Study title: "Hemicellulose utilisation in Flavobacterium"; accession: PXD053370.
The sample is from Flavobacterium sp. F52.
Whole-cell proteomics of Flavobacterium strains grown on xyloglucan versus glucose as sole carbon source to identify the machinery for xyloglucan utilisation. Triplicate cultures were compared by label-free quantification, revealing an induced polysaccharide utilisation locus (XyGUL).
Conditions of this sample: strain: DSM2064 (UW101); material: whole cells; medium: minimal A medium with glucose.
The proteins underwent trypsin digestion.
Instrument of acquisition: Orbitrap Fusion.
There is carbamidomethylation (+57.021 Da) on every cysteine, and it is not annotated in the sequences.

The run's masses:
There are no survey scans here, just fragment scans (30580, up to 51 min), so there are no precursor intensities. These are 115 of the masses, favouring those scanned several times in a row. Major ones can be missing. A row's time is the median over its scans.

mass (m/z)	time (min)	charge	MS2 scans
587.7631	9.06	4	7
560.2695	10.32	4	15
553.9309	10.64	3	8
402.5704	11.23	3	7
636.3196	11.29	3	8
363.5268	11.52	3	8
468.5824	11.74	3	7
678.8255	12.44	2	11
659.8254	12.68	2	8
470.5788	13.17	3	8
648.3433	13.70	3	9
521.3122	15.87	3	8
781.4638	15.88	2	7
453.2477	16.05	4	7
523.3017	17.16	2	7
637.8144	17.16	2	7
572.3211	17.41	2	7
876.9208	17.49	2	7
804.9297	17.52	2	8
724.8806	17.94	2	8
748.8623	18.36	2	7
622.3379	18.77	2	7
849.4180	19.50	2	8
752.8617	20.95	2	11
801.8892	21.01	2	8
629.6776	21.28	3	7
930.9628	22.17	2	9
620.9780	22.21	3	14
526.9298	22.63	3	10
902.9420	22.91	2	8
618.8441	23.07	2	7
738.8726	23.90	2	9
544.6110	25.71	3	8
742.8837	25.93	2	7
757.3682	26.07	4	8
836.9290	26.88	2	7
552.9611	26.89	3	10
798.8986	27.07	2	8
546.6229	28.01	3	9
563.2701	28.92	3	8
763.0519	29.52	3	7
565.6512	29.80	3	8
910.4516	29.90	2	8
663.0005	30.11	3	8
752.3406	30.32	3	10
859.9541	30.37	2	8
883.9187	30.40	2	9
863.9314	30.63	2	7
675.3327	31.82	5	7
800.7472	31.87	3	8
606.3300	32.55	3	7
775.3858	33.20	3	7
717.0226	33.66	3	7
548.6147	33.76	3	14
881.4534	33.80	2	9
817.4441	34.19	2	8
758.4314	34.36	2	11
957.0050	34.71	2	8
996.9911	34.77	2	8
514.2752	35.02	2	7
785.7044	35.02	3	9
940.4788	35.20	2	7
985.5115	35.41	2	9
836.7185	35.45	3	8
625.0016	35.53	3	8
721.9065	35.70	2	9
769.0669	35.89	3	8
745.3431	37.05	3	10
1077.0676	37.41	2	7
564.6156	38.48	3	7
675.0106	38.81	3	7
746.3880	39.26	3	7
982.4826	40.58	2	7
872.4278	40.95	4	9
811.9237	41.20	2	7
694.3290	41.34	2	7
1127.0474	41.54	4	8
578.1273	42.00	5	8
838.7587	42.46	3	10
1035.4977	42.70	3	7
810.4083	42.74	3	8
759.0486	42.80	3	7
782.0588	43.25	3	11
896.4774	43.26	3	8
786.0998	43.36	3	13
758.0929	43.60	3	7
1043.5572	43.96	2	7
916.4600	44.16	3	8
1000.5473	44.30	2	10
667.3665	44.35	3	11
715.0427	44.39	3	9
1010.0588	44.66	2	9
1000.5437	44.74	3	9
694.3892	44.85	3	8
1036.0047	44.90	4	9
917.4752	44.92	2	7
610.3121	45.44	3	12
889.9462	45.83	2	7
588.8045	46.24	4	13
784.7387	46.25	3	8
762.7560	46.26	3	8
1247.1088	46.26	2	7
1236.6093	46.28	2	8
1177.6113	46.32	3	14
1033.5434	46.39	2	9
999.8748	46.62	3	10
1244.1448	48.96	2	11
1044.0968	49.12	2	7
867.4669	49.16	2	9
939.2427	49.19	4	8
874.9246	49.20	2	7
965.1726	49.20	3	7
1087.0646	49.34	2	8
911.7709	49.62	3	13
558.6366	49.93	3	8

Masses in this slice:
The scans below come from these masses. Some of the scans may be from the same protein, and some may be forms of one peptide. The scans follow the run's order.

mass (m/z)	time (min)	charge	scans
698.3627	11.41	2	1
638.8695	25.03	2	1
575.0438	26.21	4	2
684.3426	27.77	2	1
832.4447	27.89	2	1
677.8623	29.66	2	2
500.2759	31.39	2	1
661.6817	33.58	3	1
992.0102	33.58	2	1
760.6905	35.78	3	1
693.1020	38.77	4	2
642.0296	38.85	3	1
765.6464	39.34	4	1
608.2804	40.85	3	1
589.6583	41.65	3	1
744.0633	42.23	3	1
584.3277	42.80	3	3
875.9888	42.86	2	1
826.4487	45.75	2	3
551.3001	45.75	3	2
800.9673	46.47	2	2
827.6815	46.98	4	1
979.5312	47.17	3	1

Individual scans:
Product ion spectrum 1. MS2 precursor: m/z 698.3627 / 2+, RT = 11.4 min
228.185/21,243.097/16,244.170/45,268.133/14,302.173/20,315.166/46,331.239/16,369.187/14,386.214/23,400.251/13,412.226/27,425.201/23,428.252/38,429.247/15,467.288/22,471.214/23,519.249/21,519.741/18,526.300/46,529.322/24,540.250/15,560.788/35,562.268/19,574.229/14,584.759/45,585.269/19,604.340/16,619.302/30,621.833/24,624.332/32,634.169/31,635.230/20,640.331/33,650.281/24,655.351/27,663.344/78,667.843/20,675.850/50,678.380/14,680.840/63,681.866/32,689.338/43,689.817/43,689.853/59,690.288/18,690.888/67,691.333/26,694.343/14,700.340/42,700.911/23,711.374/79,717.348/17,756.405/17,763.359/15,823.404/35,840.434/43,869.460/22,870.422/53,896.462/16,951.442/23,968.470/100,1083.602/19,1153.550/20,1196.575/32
Peak identities: [(244.170, "y2"), (315.166, "b3"), (412.226, "y4-NH3"), (428.252, "b4"), (429.247, "y4"), (526.300, "y5"), (640.331, "y6"), (689.853, "precursor-NH3²⁺"), (694.343, "y7-NH3"), (711.374, "y7"), (823.404, "y8-NH3"), (840.434, "y8"), (870.422, "b8"), (951.442, "y9-NH3"), (968.470, "y9"), (1196.575, "y11")]
Best match: AKDIQEANPNAPK
Estimated confidence: 99%
Alternatives: none in contention

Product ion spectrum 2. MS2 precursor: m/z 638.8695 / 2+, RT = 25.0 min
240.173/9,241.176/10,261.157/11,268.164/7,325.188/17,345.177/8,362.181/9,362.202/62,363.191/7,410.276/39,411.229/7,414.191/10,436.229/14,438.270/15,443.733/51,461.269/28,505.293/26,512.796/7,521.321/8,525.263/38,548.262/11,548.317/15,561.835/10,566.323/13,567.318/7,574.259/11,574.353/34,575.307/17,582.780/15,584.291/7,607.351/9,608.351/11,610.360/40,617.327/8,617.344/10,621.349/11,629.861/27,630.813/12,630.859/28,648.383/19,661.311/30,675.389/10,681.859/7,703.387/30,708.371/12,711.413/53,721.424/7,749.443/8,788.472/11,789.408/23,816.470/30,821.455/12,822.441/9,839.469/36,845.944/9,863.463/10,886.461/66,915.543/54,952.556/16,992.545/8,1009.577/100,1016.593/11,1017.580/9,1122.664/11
Peak identities: [(240.173, "a3"), (261.157, "y2"), (268.164, "b3"), (325.188, "b4"), (345.177, "y3-NH3"), (362.202, "y3"), (410.276, "a5"), (411.229, "y7-H2O²⁺"), (436.229, "internal GLQH"), (438.270, "b5"), (461.269, "y4"), (505.293, "y9²⁺"), (548.317, "b6-H2O"), (561.835, "y10²⁺"), (566.323, "b6"), (574.353, "y5"), (610.360, "y11²⁺"), (629.861, "precursor-H2O²⁺"), (675.389, "a7"), (703.387, "b7"), (711.413, "y6"), (788.472, "a8"), (816.470, "b8"), (821.455, "y7-H2O"), (822.441, "y7-NH3"), (839.469, "y7"), (915.543, "b9"), (952.556, "y8"), (992.545, "y9-NH3"), (1009.577, "y9"), (1016.593, "b10"), (1122.664, "y10")]
Best match: GPIGLQHLVTNK
Estimated confidence: 99%
Alternatives: none in contention

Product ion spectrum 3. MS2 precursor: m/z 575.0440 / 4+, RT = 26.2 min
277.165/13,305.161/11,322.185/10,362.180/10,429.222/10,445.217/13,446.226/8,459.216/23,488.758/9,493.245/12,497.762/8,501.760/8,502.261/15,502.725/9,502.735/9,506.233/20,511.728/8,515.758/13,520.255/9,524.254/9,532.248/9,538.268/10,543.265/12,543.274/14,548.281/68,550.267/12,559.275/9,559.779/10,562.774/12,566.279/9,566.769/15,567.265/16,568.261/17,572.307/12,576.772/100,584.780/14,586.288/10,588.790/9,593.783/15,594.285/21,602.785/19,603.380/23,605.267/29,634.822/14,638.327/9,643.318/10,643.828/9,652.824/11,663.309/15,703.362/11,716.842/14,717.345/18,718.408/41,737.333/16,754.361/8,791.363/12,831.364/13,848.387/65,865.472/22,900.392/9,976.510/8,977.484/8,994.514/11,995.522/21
Peak identities: [(429.222, "b3"), (459.216, "b7²⁺"), (488.758, "y8-H2O²⁺"), (497.762, "y8²⁺"), (515.758, "b8²⁺"), (543.265, "b4"), (550.267, "b9-H2O²⁺"), (559.275, "b9²⁺"), (559.779, "b9²⁺ M+1"), (593.783, "b10-H2O²⁺"), (594.285, "b10-H2O²⁺ M+1"), (602.785, "b10²⁺"), (603.380, "y5"), (643.318, "b11-H2O²⁺"), (716.842, "b12²⁺"), (717.345, "b12²⁺ M+1"), (718.408, "y6"), (737.333, "b6-NH3"), (754.361, "b6"), (865.472, "y7"), (900.392, "b7-NH3"), (976.510, "y8-H2O"), (977.484, "y8-NH3"), (994.514, "y8")]
Best match: YKHNPNYLSSVEFDTNKLK
Estimated confidence: 99%
Alternatives: none in contention

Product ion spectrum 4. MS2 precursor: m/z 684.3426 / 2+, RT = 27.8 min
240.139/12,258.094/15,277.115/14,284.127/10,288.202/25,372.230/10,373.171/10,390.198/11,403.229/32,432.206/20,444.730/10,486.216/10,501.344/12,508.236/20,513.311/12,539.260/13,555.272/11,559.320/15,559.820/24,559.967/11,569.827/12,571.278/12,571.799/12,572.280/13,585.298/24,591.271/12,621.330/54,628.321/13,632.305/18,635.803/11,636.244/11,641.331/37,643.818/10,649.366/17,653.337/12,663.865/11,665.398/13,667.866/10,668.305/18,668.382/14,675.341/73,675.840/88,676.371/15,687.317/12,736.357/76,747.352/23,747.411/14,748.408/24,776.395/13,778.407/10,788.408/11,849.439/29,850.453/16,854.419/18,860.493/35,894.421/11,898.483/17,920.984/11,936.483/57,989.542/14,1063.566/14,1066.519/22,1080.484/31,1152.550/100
Peak identities: [(288.202, "y2"), (403.229, "y3"), (432.206, "b4"), (621.330, "y5"), (632.305, "y11-NH3²⁺"), (675.341, "precursor-H2O²⁺"), (675.840, "precursor-NH3²⁺"), (736.357, "y6"), (747.352, "b7"), (849.439, "y7"), (894.421, "b8"), (936.483, "y8"), (1080.484, "b10"), (1152.550, "y10")]
Best match: SKSESLDFADLR
Estimated confidence: 99%
Alternatives: none in contention

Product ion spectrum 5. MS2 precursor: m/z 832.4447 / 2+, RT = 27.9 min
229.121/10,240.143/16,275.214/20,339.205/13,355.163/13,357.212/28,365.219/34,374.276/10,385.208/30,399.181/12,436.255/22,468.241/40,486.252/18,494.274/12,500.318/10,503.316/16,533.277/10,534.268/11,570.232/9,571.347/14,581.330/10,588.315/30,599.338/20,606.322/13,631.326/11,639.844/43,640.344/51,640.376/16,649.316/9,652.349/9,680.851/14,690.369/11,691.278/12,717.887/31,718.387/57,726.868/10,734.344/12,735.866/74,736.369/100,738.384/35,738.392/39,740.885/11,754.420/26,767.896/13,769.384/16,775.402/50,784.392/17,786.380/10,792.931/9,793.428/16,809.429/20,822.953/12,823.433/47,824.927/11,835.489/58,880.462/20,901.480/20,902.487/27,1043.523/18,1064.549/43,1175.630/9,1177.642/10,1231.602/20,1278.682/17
Peak identities: [(229.121, "b2"), (357.212, "a4"), (374.276, "y3"), (385.208, "b4"), (468.241, "b5-H2O"), (486.252, "b5"), (494.274, "internal HEVK"), (503.316, "y4"), (571.347, "a6"), (581.330, "b6-H2O"), (599.338, "b6"), (631.326, "y10-NH3²⁺"), (639.844, "y10²⁺"), (640.344, "y10²⁺ M+1"), (640.376, "y5"), (717.887, "y12²⁺"), (718.387, "y12²⁺ M+1"), (754.420, "y6"), (775.402, "y13²⁺"), (823.433, "precursor-NH3²⁺"), (901.480, "y7"), (902.487, "y7 M+1"), (1064.549, "y8"), (1177.642, "y9"), (1278.682, "y10")]
Best match: LDGVTLYFNHEVKK picked at isotope +1
Estimated confidence: 90%
Alternatives: none in contention

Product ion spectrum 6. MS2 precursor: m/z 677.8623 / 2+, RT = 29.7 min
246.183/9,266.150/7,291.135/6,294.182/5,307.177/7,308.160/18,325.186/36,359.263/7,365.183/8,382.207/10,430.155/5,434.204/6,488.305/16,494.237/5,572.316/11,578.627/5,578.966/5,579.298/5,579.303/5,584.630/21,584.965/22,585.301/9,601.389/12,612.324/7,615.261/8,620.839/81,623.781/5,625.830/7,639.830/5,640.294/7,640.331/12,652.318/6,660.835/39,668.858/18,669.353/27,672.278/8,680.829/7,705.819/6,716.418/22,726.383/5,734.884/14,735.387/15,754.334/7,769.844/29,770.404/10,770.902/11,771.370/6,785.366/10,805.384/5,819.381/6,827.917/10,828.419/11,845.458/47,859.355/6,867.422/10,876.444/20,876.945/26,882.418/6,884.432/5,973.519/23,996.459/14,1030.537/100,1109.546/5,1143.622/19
Peak identities: [(246.183, "y2"), (307.177, "b3-H2O"), (308.160, "b3-NH3"), (325.186, "b3"), (359.263, "y3"), (365.183, "b4-NH3"), (382.207, "b4"), (430.155, "internal GQED"), (488.305, "y4"), (572.316, "y10²⁺"), (601.389, "y5"), (612.324, "y11-NH3²⁺"), (620.839, "y11²⁺"), (640.294, "internal PLGQED"), (668.858, "precursor-H2O²⁺"), (669.353, "precursor-NH3²⁺"), (716.418, "y6"), (754.334, "b7"), (845.458, "y7"), (867.422, "b8"), (973.519, "y8"), (996.459, "b9"), (1030.537, "y9"), (1109.546, "b10"), (1143.622, "y10")]
Best match: NPLGQEDIEIVK
Estimated confidence: 99%
Alternatives: none in contention

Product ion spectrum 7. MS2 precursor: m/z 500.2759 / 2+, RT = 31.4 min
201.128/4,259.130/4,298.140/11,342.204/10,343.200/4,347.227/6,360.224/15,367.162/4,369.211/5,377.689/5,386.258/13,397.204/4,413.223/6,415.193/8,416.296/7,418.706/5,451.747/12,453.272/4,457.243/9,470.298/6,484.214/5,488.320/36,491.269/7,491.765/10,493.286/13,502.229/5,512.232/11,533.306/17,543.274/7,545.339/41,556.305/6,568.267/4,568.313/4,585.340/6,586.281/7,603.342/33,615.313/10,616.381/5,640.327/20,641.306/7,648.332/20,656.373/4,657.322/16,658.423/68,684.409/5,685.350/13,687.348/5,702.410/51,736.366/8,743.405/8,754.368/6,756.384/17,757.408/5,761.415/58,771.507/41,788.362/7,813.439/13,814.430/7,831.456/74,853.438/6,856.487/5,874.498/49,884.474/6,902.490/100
Peak identities: [(397.204, "b4-H2O"), (491.269, "precursor-H2O²⁺"), (491.765, "precursor-NH3²⁺"), (568.267, "b6-H2O"), (568.313, "y6-NH3"), (585.340, "y6"), (586.281, "b6"), (656.373, "y7"), (757.408, "y8"), (853.438, "b9")]
Best match: EITAGNPGLK
Estimated confidence: 80%
Alternatives: none of these [20%]

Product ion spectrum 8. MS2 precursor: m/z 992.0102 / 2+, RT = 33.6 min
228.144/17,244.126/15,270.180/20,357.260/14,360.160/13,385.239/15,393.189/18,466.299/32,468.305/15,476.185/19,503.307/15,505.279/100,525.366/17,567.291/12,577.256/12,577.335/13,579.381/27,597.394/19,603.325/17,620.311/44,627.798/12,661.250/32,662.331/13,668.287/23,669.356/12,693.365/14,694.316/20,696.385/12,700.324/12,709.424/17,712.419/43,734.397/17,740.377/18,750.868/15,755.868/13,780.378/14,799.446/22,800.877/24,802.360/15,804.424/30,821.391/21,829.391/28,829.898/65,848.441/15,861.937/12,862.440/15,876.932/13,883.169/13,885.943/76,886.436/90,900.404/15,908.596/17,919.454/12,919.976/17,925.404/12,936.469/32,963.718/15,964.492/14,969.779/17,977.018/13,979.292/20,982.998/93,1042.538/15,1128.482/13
Peak identities: [(244.126, "y2-NH3"), (270.180, "internal VIG"), (466.299, "b5-H2O"), (505.279, "y4"), (579.381, "b6-H2O"), (597.394, "b6"), (620.311, "y5"), (627.798, "y11-NH3²⁺"), (712.419, "b7"), (799.446, "b8"), (800.877, "y14²⁺"), (804.424, "y7"), (829.391, "y15²⁺"), (861.937, "b16²⁺"), (862.440, "b16²⁺ M+1"), (876.932, "y16-H2O²⁺"), (885.943, "y16²⁺"), (982.998, "precursor-H2O²⁺"), (1042.538, "b10")]
Best match: IVIGTIDSQDHAIDMINK
Estimated confidence: 99%
Alternatives: none in contention

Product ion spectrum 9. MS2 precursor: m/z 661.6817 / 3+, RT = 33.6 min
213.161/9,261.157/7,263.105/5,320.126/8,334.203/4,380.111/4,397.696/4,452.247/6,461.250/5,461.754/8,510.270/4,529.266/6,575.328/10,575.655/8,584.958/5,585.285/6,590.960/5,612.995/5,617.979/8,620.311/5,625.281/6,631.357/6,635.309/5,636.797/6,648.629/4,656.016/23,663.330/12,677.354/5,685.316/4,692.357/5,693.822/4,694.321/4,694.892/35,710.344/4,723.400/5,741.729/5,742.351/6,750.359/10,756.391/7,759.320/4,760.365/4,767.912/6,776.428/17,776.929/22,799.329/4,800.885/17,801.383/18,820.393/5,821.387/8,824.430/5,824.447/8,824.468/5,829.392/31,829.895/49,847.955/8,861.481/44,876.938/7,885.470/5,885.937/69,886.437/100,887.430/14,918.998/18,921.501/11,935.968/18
Same neutral mass as scan 8, at another charge and at about the same time. The peaks in common include that scan's y5, y14²⁺, y15²⁺ and y16²⁺.
Peak identities: [(213.161, "b2"), (261.157, "y2"), (590.960, "y16³⁺"), (620.311, "y5"), (656.016, "precursor-NH3³⁺"), (685.316, "y12-NH3²⁺"), (693.822, "y12²⁺"), (694.321, "y12²⁺ M+1"), (750.359, "y13²⁺"), (800.885, "y14²⁺"), (801.383, "y14²⁺ M+1"), (820.393, "y15-H2O²⁺"), (829.392, "y15²⁺"), (829.895, "y15²⁺ M+1"), (876.938, "y16-H2O²⁺"), (885.937, "y16²⁺"), (886.437, "y16²⁺ M+1")]
Best match: IVIGTIDSQDHAIDMINK
Estimated confidence: 90%
Alternatives: none in contention

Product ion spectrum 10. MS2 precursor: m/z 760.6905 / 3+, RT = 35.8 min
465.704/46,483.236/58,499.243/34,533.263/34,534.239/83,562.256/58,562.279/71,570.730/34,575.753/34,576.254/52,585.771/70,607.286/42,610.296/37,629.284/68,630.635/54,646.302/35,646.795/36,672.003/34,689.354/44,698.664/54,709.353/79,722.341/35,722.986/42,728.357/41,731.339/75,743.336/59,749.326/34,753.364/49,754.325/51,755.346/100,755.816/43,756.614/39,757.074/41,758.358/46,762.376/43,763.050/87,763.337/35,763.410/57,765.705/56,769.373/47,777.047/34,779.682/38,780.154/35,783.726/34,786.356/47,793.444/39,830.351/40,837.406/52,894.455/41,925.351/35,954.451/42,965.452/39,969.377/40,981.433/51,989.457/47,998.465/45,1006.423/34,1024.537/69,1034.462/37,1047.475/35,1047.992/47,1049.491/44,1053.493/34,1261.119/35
Peak identities: [(483.236, "y8²⁺"), (534.239, "b9²⁺"), (562.279, "y5"), (575.753, "b10-H2O²⁺"), (576.254, "b10-NH3²⁺"), (607.286, "y10²⁺"), (629.284, "b6"), (709.353, "y6"), (786.356, "b13²⁺"), (837.406, "y7"), (1053.493, "y17²⁺")]
Best match: SSKPDNFQYTFQQFAENTK
Estimated confidence: 90%
Alternatives: none in contention

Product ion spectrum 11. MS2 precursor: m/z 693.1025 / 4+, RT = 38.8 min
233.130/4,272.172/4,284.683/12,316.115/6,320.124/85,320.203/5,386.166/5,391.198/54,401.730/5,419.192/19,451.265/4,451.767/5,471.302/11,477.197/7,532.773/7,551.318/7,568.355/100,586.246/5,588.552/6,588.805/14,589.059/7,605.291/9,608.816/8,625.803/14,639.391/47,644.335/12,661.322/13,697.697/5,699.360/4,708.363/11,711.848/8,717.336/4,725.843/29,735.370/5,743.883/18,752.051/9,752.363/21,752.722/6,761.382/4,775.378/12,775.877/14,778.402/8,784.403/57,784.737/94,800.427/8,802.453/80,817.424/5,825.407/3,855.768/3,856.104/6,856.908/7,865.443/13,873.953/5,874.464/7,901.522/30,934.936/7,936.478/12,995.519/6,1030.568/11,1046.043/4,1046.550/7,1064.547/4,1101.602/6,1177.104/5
Peak identities: [(272.172, "y2"), (284.683, "y5²⁺"), (316.115, "internal DAE"), (320.124, "b3"), (386.166, "internal AQAD"), (391.198, "a4"), (401.730, "y7²⁺"), (419.192, "b4"), (451.265, "y8²⁺"), (471.302, "y4"), (477.197, "internal PYTD"), (568.355, "y5"), (605.291, "internal PYTDK"), (608.816, "y11²⁺"), (639.391, "y6"), (644.335, "y12²⁺"), (697.697, "y19³⁺"), (699.360, "y13-H2O²⁺"), (708.363, "y13²⁺"), (735.370, "y14-NH3²⁺"), (743.883, "y14²⁺"), (752.051, "y20³⁺"), (752.363, "internal PYTDKF"), (784.403, "y21³⁺"), (784.737, "y21³⁺ M+1"), (800.427, "y15²⁺"), (802.453, "y7"), (817.424, "y22³⁺"), (855.768, "y23³⁺"), (856.104, "y23³⁺ M+1"), (865.443, "y16-NH3²⁺"), (873.953, "y16²⁺"), (901.522, "y8"), (934.936, "b17²⁺"), (995.519, "y18²⁺"), (1030.568, "y9"), (1046.043, "y19²⁺"), (1046.550, "y19²⁺ M+1"), (1101.602, "y10")]
Best match: FGDVPYTDKFLAQADAEVYAPAKPR
Estimated confidence: 99%
Alternatives: none in contention

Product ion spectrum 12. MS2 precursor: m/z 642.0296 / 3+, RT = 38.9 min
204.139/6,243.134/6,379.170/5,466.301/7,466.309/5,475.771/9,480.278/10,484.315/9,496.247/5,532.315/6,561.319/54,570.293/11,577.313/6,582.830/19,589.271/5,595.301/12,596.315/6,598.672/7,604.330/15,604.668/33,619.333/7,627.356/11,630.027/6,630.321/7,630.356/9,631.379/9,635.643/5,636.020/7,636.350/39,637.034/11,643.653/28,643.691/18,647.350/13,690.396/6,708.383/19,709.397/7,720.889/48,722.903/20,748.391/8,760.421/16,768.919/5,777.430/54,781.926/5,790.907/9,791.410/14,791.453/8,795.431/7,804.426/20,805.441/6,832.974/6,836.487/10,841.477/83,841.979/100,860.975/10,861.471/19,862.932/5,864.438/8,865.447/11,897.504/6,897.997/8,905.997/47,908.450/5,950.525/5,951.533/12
Peak identities: [(243.134, "b2"), (466.301, "b4-H2O"), (475.771, "y8²⁺"), (480.278, "y4"), (484.315, "b4"), (532.315, "y9²⁺"), (561.319, "y14³⁺"), (582.830, "y10²⁺"), (595.301, "y5"), (604.330, "y15³⁺"), (631.379, "b5"), (636.020, "precursor-H2O³⁺"), (636.350, "precursor-NH3³⁺"), (647.350, "y11²⁺"), (708.383, "y6"), (720.889, "y12²⁺"), (722.903, "b12²⁺"), (760.421, "b6"), (768.919, "y13-NH3²⁺"), (777.430, "y13²⁺"), (795.431, "b13-H2O²⁺"), (804.426, "b13²⁺"), (832.974, "y14-NH3²⁺"), (836.487, "y7"), (841.477, "y14²⁺"), (841.979, "y14²⁺ M+1"), (860.975, "b14²⁺"), (861.471, "b7"), (905.997, "y15²⁺"), (950.525, "y8")]
Best match: IEKLFETLNKLDYIGK
Estimated confidence: 99%
Alternatives: none in contention

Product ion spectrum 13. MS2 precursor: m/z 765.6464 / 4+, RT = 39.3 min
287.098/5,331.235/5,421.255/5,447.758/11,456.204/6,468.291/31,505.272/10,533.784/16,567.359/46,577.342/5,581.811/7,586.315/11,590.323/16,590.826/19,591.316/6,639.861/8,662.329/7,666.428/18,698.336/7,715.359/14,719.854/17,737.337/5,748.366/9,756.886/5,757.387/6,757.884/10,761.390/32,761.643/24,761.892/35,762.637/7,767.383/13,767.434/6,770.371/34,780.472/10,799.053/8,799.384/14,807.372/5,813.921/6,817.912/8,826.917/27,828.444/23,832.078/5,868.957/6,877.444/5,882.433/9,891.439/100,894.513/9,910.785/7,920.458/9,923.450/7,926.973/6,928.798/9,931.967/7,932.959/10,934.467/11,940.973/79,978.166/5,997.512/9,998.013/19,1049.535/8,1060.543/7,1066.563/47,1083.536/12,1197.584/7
Peak identities: [(287.098, "internal GDN"), (331.235, "y3"), (421.255, "internal VHAI"), (447.758, "y8²⁺"), (456.204, "b4-NH3"), (468.291, "y4"), (505.272, "y9²⁺"), (533.784, "y10²⁺"), (567.359, "y5"), (581.811, "y11-NH3²⁺"), (586.315, "b5"), (590.323, "y11²⁺"), (590.826, "y11²⁺ M+1"), (639.861, "y12²⁺"), (666.428, "y6"), (698.336, "b6-NH3"), (715.359, "b6"), (719.854, "b12²⁺"), (761.390, "precursor-NH3⁴⁺"), (761.643, "precursor-NH3⁴⁺ M+1"), (761.892, "precursor-NH3⁴⁺ M+2"), (770.371, "b13²⁺"), (780.472, "y7"), (817.912, "b14-H2O²⁺"), (826.917, "b14²⁺"), (828.444, "b7"), (868.957, "y16²⁺"), (882.433, "b15-H2O²⁺"), (891.439, "b15²⁺"), (894.513, "y8"), (931.967, "b16-H2O²⁺"), (940.973, "b16²⁺"), (997.512, "b17²⁺"), (998.013, "b17²⁺ M+1"), (1049.535, "y10-NH3"), (1066.563, "y10"), (1083.536, "b19²⁺"), (1197.584, "b21²⁺")]
Best match: KTENIEILMNHDTLEVLGDNNVVHAIK
Estimated confidence: 99%
Alternatives: none in contention

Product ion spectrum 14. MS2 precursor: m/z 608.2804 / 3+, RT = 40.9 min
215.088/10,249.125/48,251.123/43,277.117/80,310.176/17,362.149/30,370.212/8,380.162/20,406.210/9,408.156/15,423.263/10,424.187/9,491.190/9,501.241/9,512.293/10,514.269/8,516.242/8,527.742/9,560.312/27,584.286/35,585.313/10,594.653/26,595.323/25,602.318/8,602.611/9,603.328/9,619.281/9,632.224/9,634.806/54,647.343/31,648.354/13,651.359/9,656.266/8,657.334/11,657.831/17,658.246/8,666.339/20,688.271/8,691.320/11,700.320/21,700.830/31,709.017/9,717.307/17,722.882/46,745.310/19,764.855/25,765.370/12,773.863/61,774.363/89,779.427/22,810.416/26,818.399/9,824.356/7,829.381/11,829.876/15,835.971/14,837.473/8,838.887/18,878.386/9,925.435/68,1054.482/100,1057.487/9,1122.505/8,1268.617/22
Peak identities: [(249.125, "a2"), (277.117, "b2"), (310.176, "y2"), (362.149, "internal FMT-H2O"), (380.162, "internal FMT"), (408.156, "internal EFM"), (423.263, "y3"), (424.187, "b3"), (501.241, "internal YSHL"), (516.242, "y12³⁺"), (527.742, "y8²⁺"), (560.312, "y4"), (584.286, "y9²⁺"), (602.611, "precursor-NH3³⁺"), (634.806, "y10²⁺"), (647.343, "y5"), (656.266, "b5"), (691.320, "y11-H2O²⁺"), (700.320, "y11²⁺"), (764.855, "y12-H2O²⁺"), (773.863, "y12²⁺"), (774.363, "y12²⁺ M+1"), (810.416, "y6"), (829.381, "y13-H2O²⁺"), (829.876, "b13-H2O²⁺"), (925.435, "y7"), (1054.482, "y8"), (1268.617, "y10")]
Best match: FEFMTIEDYSHLYK
Estimated confidence: 99%
Alternatives: none in contention

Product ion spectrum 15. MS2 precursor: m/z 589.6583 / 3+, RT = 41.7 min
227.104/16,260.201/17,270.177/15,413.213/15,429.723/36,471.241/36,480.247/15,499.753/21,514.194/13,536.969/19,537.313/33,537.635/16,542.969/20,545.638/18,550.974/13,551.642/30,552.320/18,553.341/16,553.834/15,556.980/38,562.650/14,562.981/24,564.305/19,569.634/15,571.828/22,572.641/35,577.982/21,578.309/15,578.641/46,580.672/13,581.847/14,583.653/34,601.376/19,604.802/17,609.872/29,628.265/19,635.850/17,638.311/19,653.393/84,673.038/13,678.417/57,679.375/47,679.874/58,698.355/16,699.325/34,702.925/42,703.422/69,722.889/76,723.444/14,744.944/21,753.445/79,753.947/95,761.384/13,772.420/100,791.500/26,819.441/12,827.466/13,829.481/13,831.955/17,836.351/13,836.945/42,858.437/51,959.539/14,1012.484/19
Peak identities: [(260.201, "y2"), (553.341, "y10²⁺"), (583.653, "precursor-H2O³⁺"), (609.872, "y11²⁺"), (653.393, "y12²⁺"), (678.417, "y6"), (702.925, "y13²⁺"), (703.422, "y13²⁺ M+1"), (744.944, "y14-NH3²⁺"), (753.445, "y14²⁺"), (753.947, "y14²⁺ M+1"), (791.500, "y7")]
Best match: NM(+15.99)TVSLADKIIFSAIK
Estimated confidence: 99%
Alternatives: none in contention

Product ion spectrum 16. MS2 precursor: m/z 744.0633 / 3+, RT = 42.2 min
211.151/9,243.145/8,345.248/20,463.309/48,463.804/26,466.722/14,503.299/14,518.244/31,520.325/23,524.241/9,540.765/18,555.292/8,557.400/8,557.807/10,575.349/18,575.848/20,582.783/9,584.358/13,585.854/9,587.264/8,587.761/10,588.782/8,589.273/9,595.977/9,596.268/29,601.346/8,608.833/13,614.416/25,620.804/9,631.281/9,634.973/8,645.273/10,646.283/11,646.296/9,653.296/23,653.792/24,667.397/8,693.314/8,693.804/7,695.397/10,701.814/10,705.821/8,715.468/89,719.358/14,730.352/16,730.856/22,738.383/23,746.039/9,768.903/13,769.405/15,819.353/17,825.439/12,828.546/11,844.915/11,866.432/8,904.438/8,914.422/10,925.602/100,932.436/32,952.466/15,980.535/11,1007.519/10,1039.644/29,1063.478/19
Peak identities: [(345.248, "y3"), (463.309, "y9²⁺"), (466.722, "b8²⁺"), (520.325, "y10²⁺"), (557.400, "y5"), (575.349, "y11-H2O²⁺"), (575.848, "y11-NH3²⁺"), (584.358, "y11²⁺"), (587.264, "b10-H2O²⁺"), (587.761, "b10-NH3²⁺"), (596.268, "b10²⁺"), (614.416, "y6"), (653.296, "b11²⁺"), (653.792, "b11²⁺ M+1"), (693.314, "b12-NH3²⁺"), (701.814, "b12²⁺"), (715.468, "y7"), (738.383, "precursor-NH3³⁺"), (819.353, "b7"), (828.546, "y8"), (904.438, "a8"), (914.422, "b8-H2O"), (925.602, "y9"), (932.436, "b8"), (1039.644, "y10"), (1063.478, "b9")]
Best match: MN(+0.98)SKIEDLMQNPITGVIVVK
Estimated confidence: 90%
Alternatives: none in contention

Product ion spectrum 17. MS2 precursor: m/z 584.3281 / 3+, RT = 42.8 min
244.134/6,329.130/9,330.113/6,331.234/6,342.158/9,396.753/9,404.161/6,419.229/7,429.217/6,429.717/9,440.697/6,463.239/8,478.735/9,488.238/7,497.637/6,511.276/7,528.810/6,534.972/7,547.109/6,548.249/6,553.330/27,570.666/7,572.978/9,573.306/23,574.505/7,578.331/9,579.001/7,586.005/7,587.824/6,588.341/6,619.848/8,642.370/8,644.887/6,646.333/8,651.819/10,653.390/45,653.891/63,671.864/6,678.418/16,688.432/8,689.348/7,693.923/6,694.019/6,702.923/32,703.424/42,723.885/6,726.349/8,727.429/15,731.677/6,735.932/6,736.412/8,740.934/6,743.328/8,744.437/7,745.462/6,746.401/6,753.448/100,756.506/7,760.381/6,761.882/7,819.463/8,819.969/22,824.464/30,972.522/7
Compared with scan 15, the neutral mass is about 15.99 Da lighter. The peaks in common include scan 15's y6, y10²⁺, y12²⁺, y13²⁺ and y14²⁺.
Peak identities: [(329.130, "b3-H2O"), (330.113, "b3-NH3"), (331.234, "y3"), (419.229, "internal IFSA"), (553.330, "y10²⁺"), (578.331, "precursor-H2O³⁺"), (644.887, "y12-NH3²⁺"), (653.390, "y12²⁺"), (653.891, "y12²⁺ M+1"), (678.418, "y6"), (693.923, "y13-H2O²⁺"), (702.923, "y13²⁺"), (703.424, "y13²⁺ M+1"), (744.437, "y14-H2O²⁺"), (746.401, "b14²⁺"), (753.448, "y14²⁺")]
Best match: NMTVSLADKIIFSAIK
Estimated confidence: 90%
Alternatives: none in contention

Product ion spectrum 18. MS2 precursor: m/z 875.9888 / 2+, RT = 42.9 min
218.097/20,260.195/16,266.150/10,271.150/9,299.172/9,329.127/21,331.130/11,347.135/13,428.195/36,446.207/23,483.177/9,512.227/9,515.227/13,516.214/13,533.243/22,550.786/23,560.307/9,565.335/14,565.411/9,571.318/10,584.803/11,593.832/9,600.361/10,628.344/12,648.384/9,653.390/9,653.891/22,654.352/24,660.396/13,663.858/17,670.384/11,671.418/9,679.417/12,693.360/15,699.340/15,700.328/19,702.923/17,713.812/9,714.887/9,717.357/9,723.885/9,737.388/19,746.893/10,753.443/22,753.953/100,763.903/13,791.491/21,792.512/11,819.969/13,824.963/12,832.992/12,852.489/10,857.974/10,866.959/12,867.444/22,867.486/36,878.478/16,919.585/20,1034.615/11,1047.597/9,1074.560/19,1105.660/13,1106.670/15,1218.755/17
Same neutral mass as scan 17, at another charge and at about the same time. Shared peaks include scan 17's y12²⁺, y13²⁺ and y14²⁺.
Peak identities: [(218.097, "a2"), (260.195, "y2"), (329.127, "b3-H2O"), (347.135, "b3"), (428.195, "b4-H2O"), (446.207, "b4"), (515.227, "b5-H2O"), (516.214, "b5-NH3"), (533.243, "b5"), (565.335, "y5"), (593.832, "b11²⁺"), (653.390, "y12²⁺"), (660.396, "y6-H2O"), (699.340, "b7-H2O"), (700.328, "b7-NH3"), (702.923, "y13²⁺"), (717.357, "b7"), (737.388, "b14-H2O²⁺"), (753.443, "y14²⁺"), (791.491, "y7"), (867.486, "precursor-NH3²⁺"), (919.585, "y8"), (1034.615, "y9"), (1105.660, "y10"), (1106.670, "y10 M+1"), (1218.755, "y11")]
Best match: NMTVSLADKIIFSAIK
Estimated confidence: 99%
Alternatives: none in contention

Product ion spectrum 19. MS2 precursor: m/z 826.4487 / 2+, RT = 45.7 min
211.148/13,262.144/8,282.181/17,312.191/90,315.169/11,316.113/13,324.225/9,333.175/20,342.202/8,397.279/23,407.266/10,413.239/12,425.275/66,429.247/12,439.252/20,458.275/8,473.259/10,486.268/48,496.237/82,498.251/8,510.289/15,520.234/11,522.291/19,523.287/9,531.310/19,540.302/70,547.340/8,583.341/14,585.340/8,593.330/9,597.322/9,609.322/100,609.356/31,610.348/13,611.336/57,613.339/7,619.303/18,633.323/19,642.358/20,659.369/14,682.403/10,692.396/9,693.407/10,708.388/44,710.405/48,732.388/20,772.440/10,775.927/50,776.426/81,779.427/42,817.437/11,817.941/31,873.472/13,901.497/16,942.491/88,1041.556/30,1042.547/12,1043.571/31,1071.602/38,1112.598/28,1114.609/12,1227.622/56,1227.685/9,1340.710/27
Peak identities: [(312.191, "b3"), (315.169, "y3-H2O"), (324.225, "internal PII"), (333.175, "y3"), (342.202, "internal IID"), (397.279, "a4"), (407.266, "b4-H2O"), (413.239, "internal IIDA"), (425.275, "b4"), (439.252, "internal PIID"), (496.237, "y4"), (510.289, "internal PIIDA"), (522.291, "b5-H2O"), (540.302, "b5"), (583.341, "a6"), (593.330, "b6-H2O"), (609.322, "y5"), (609.356, "internal PIIDAV"), (611.336, "b6"), (692.396, "b7-H2O"), (708.388, "y6"), (710.405, "b7"), (775.927, "y14²⁺"), (776.426, "y14²⁺ M+1"), (779.427, "y7"), (817.437, "precursor-H2O²⁺"), (817.941, "precursor-NH3²⁺"), (873.472, "b8"), (942.491, "y8"), (1041.556, "y9"), (1043.571, "b10"), (1112.598, "y10"), (1227.622, "y11"), (1340.710, "y12")]
Best match: TPIIDAVYAVLYEGK
Estimated confidence: 99%
Alternatives: none in contention

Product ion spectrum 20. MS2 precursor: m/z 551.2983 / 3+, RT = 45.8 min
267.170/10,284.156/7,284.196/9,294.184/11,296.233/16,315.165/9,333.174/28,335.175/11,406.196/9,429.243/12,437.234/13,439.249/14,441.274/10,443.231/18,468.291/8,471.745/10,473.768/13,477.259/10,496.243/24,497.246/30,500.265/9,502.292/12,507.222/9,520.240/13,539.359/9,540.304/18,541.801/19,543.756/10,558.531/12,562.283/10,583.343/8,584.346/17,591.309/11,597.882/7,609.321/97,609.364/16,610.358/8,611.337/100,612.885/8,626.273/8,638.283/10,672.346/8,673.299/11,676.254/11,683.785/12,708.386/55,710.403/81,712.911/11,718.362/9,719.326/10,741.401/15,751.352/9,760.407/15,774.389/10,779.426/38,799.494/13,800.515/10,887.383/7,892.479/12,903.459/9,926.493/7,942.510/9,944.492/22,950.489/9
The same neutral mass as scan 19, at another charge and at about the same time. Recurring here: scan 19's b5, b6, b7, y3, y4, y5, y6 and y7.
Peak identities: [(284.196, "a3"), (294.184, "b3-H2O"), (315.165, "y3-H2O"), (333.174, "y3"), (406.196, "internal LYE"), (439.249, "internal PIID"), (471.745, "y8²⁺"), (496.243, "y4"), (540.304, "b5"), (583.343, "a6"), (591.309, "y5-H2O"), (609.321, "y5"), (611.337, "b6"), (708.386, "y6"), (710.403, "b7"), (779.426, "y7"), (926.493, "b9-H2O"), (944.492, "b9")]
Best match: TPIIDAVYAVLYEGK
Estimated confidence: 90%
Alternatives: none in contention

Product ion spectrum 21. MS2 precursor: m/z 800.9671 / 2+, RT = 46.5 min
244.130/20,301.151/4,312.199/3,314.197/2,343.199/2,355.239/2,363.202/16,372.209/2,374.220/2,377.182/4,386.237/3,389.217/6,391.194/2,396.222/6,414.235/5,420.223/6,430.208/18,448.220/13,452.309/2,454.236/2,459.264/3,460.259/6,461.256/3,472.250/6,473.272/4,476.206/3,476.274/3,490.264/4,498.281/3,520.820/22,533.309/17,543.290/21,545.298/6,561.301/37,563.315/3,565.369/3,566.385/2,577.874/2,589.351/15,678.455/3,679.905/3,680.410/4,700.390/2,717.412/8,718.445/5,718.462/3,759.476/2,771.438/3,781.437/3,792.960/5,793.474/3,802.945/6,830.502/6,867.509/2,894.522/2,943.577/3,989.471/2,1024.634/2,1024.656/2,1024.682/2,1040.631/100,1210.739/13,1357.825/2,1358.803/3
Peak identities: [(244.130, "b3"), (363.202, "a4"), (389.217, "internal AFGL"), (391.194, "b4"), (420.223, "a5"), (430.208, "b5-H2O"), (448.220, "b5"), (476.274, "y4"), (520.820, "y9²⁺"), (533.309, "a6"), (543.290, "b6-H2O"), (561.301, "b6"), (565.369, "internal PLLQL"), (589.351, "y5"), (678.455, "internal PLLQLI"), (700.390, "y6-NH3"), (717.412, "y6"), (771.438, "b8"), (830.502, "y7"), (943.577, "y8"), (1040.631, "y9"), (1210.739, "y11"), (1357.825, "y12")]
Best match: TAAFGLPLLQLIDTK
Estimated confidence: 99%
Alternatives: none in contention

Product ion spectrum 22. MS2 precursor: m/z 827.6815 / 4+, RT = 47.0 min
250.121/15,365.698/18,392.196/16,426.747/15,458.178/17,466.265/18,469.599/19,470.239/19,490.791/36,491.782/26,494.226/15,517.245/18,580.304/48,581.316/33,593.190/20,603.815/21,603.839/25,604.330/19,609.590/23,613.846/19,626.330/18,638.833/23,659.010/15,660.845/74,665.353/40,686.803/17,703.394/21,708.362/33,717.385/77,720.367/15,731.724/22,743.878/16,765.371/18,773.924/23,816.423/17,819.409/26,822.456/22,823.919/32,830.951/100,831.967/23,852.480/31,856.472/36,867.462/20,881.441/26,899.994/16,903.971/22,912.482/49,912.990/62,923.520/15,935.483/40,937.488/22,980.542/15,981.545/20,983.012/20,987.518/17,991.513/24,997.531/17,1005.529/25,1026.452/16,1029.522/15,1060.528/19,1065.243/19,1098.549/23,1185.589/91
Peak identities: none
Best match: no confident match

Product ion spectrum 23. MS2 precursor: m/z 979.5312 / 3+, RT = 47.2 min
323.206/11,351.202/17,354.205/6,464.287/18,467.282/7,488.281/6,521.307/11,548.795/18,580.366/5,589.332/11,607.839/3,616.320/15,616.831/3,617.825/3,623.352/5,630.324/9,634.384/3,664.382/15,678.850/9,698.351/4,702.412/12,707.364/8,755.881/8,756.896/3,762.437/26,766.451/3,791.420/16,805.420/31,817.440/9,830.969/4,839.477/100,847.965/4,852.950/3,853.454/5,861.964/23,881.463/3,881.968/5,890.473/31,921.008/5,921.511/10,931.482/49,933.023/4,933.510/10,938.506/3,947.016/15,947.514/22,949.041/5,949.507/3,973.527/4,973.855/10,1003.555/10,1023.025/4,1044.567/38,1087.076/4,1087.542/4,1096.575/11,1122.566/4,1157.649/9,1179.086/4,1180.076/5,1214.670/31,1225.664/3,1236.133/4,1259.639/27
Peak identities: [(351.202, "internal PGPV"), (464.287, "internal PGPVL"), (488.281, "y4"), (521.307, "internal PGPVLG"), (548.795, "b10²⁺"), (589.332, "y5"), (607.839, "y11²⁺"), (623.352, "b6"), (630.324, "b11²⁺"), (664.382, "y12²⁺"), (678.850, "b12²⁺"), (698.351, "b13-H2O²⁺"), (702.412, "y6"), (707.364, "b13²⁺"), (755.881, "b14²⁺"), (762.437, "y14²⁺"), (805.420, "b15²⁺"), (817.440, "y7"), (830.969, "y16-NH3²⁺"), (839.477, "y16²⁺"), (852.950, "b16-H2O²⁺"), (853.454, "b16-NH3²⁺"), (861.964, "b16²⁺"), (881.463, "b17-H2O²⁺"), (881.968, "b17-NH3²⁺"), (890.473, "b17²⁺"), (921.008, "y17²⁺"), (921.511, "a9"), (931.482, "y8"), (938.506, "b18-NH3²⁺"), (947.016, "b18²⁺"), (947.514, "b18²⁺ M+1"), (949.507, "b9"), (973.527, "precursor-H2O³⁺"), (973.855, "precursor-NH3³⁺"), (1003.555, "b19²⁺"), (1044.567, "y9"), (1096.575, "b10"), (1157.649, "y10"), (1214.670, "y11"), (1259.639, "b11")]
Best match: TVLTAHPTQFYPGPVLGIINDLTEAIR
Estimated confidence: 99%
Alternatives: none in contention

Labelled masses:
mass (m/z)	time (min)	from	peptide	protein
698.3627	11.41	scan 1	AKDIQEANPNAPK	-
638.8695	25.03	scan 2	GPIGLQHLVTNK	proA
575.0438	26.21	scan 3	YKHNPNYLSSVEFDTNKLK	gpsA
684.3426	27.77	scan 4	SKSESLDFADLR	Phosphoenolpyruvate carboxylase (A0ABY0LN10)
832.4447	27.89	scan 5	LDGVTLYFNHEVKK picked at isotope +1	-
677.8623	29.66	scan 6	NPLGQEDIEIVK	-
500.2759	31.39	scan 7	EITAGNPGLK (uncertain)	-
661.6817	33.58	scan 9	IVIGTIDSQDHAIDMINK	proA
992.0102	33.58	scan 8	IVIGTIDSQDHAIDMINK	proA
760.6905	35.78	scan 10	SSKPDNFQYTFQQFAENTK	-
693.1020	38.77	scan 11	FGDVPYTDKFLAQADAEVYAPAKPR	-
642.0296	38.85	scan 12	IEKLFETLNKLDYIGK	-
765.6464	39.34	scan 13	KTENIEILMNHDTLEVLGDNNVVHAIK	-
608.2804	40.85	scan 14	FEFMTIEDYSHLYK	-
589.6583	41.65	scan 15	NM(+15.99)TVSLADKIIFSAIK	gpsA
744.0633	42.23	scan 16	MN(+0.98)SKIEDLMQNPITGVIVVK	-
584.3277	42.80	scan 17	NMTVSLADKIIFSAIK	gpsA
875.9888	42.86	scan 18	NMTVSLADKIIFSAIK	gpsA
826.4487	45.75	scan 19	TPIIDAVYAVLYEGK	gpsA
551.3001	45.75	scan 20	TPIIDAVYAVLYEGK	gpsA
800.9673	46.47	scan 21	TAAFGLPLLQLIDTK	-
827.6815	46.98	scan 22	unassigned	-
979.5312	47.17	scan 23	TVLTAHPTQFYPGPVLGIINDLTEAIR	Phosphoenolpyruvate carboxylase (A0ABY0LN10)

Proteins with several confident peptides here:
- Scans 2, 8 and 9: 2 peptides of Gamma-glutamyl phosphate reductase (proA, A0A444VZV0, Flavobacterium anhuiense). These scans cover residues 299-316 and 376-387 of its 397 residues.
- Scans 3, 15, 17, 18, 19 and 20: 3 peptides of Glycerol-3-phosphate dehydrogenase (gpsA, A0A1G5CGL1, Flavobacterium anhuiense). These scans cover residues 46-64, 94-109 and 303-317 of its 331 residues.
- Scans 4 and 23: 2 peptides of Phosphoenolpyruvate carboxylase (SAMN02927916_1975, A0ABY0LN10, Flavobacterium anhuiense). These scans cover residues 142-168 and 680-691 of its 861 residues.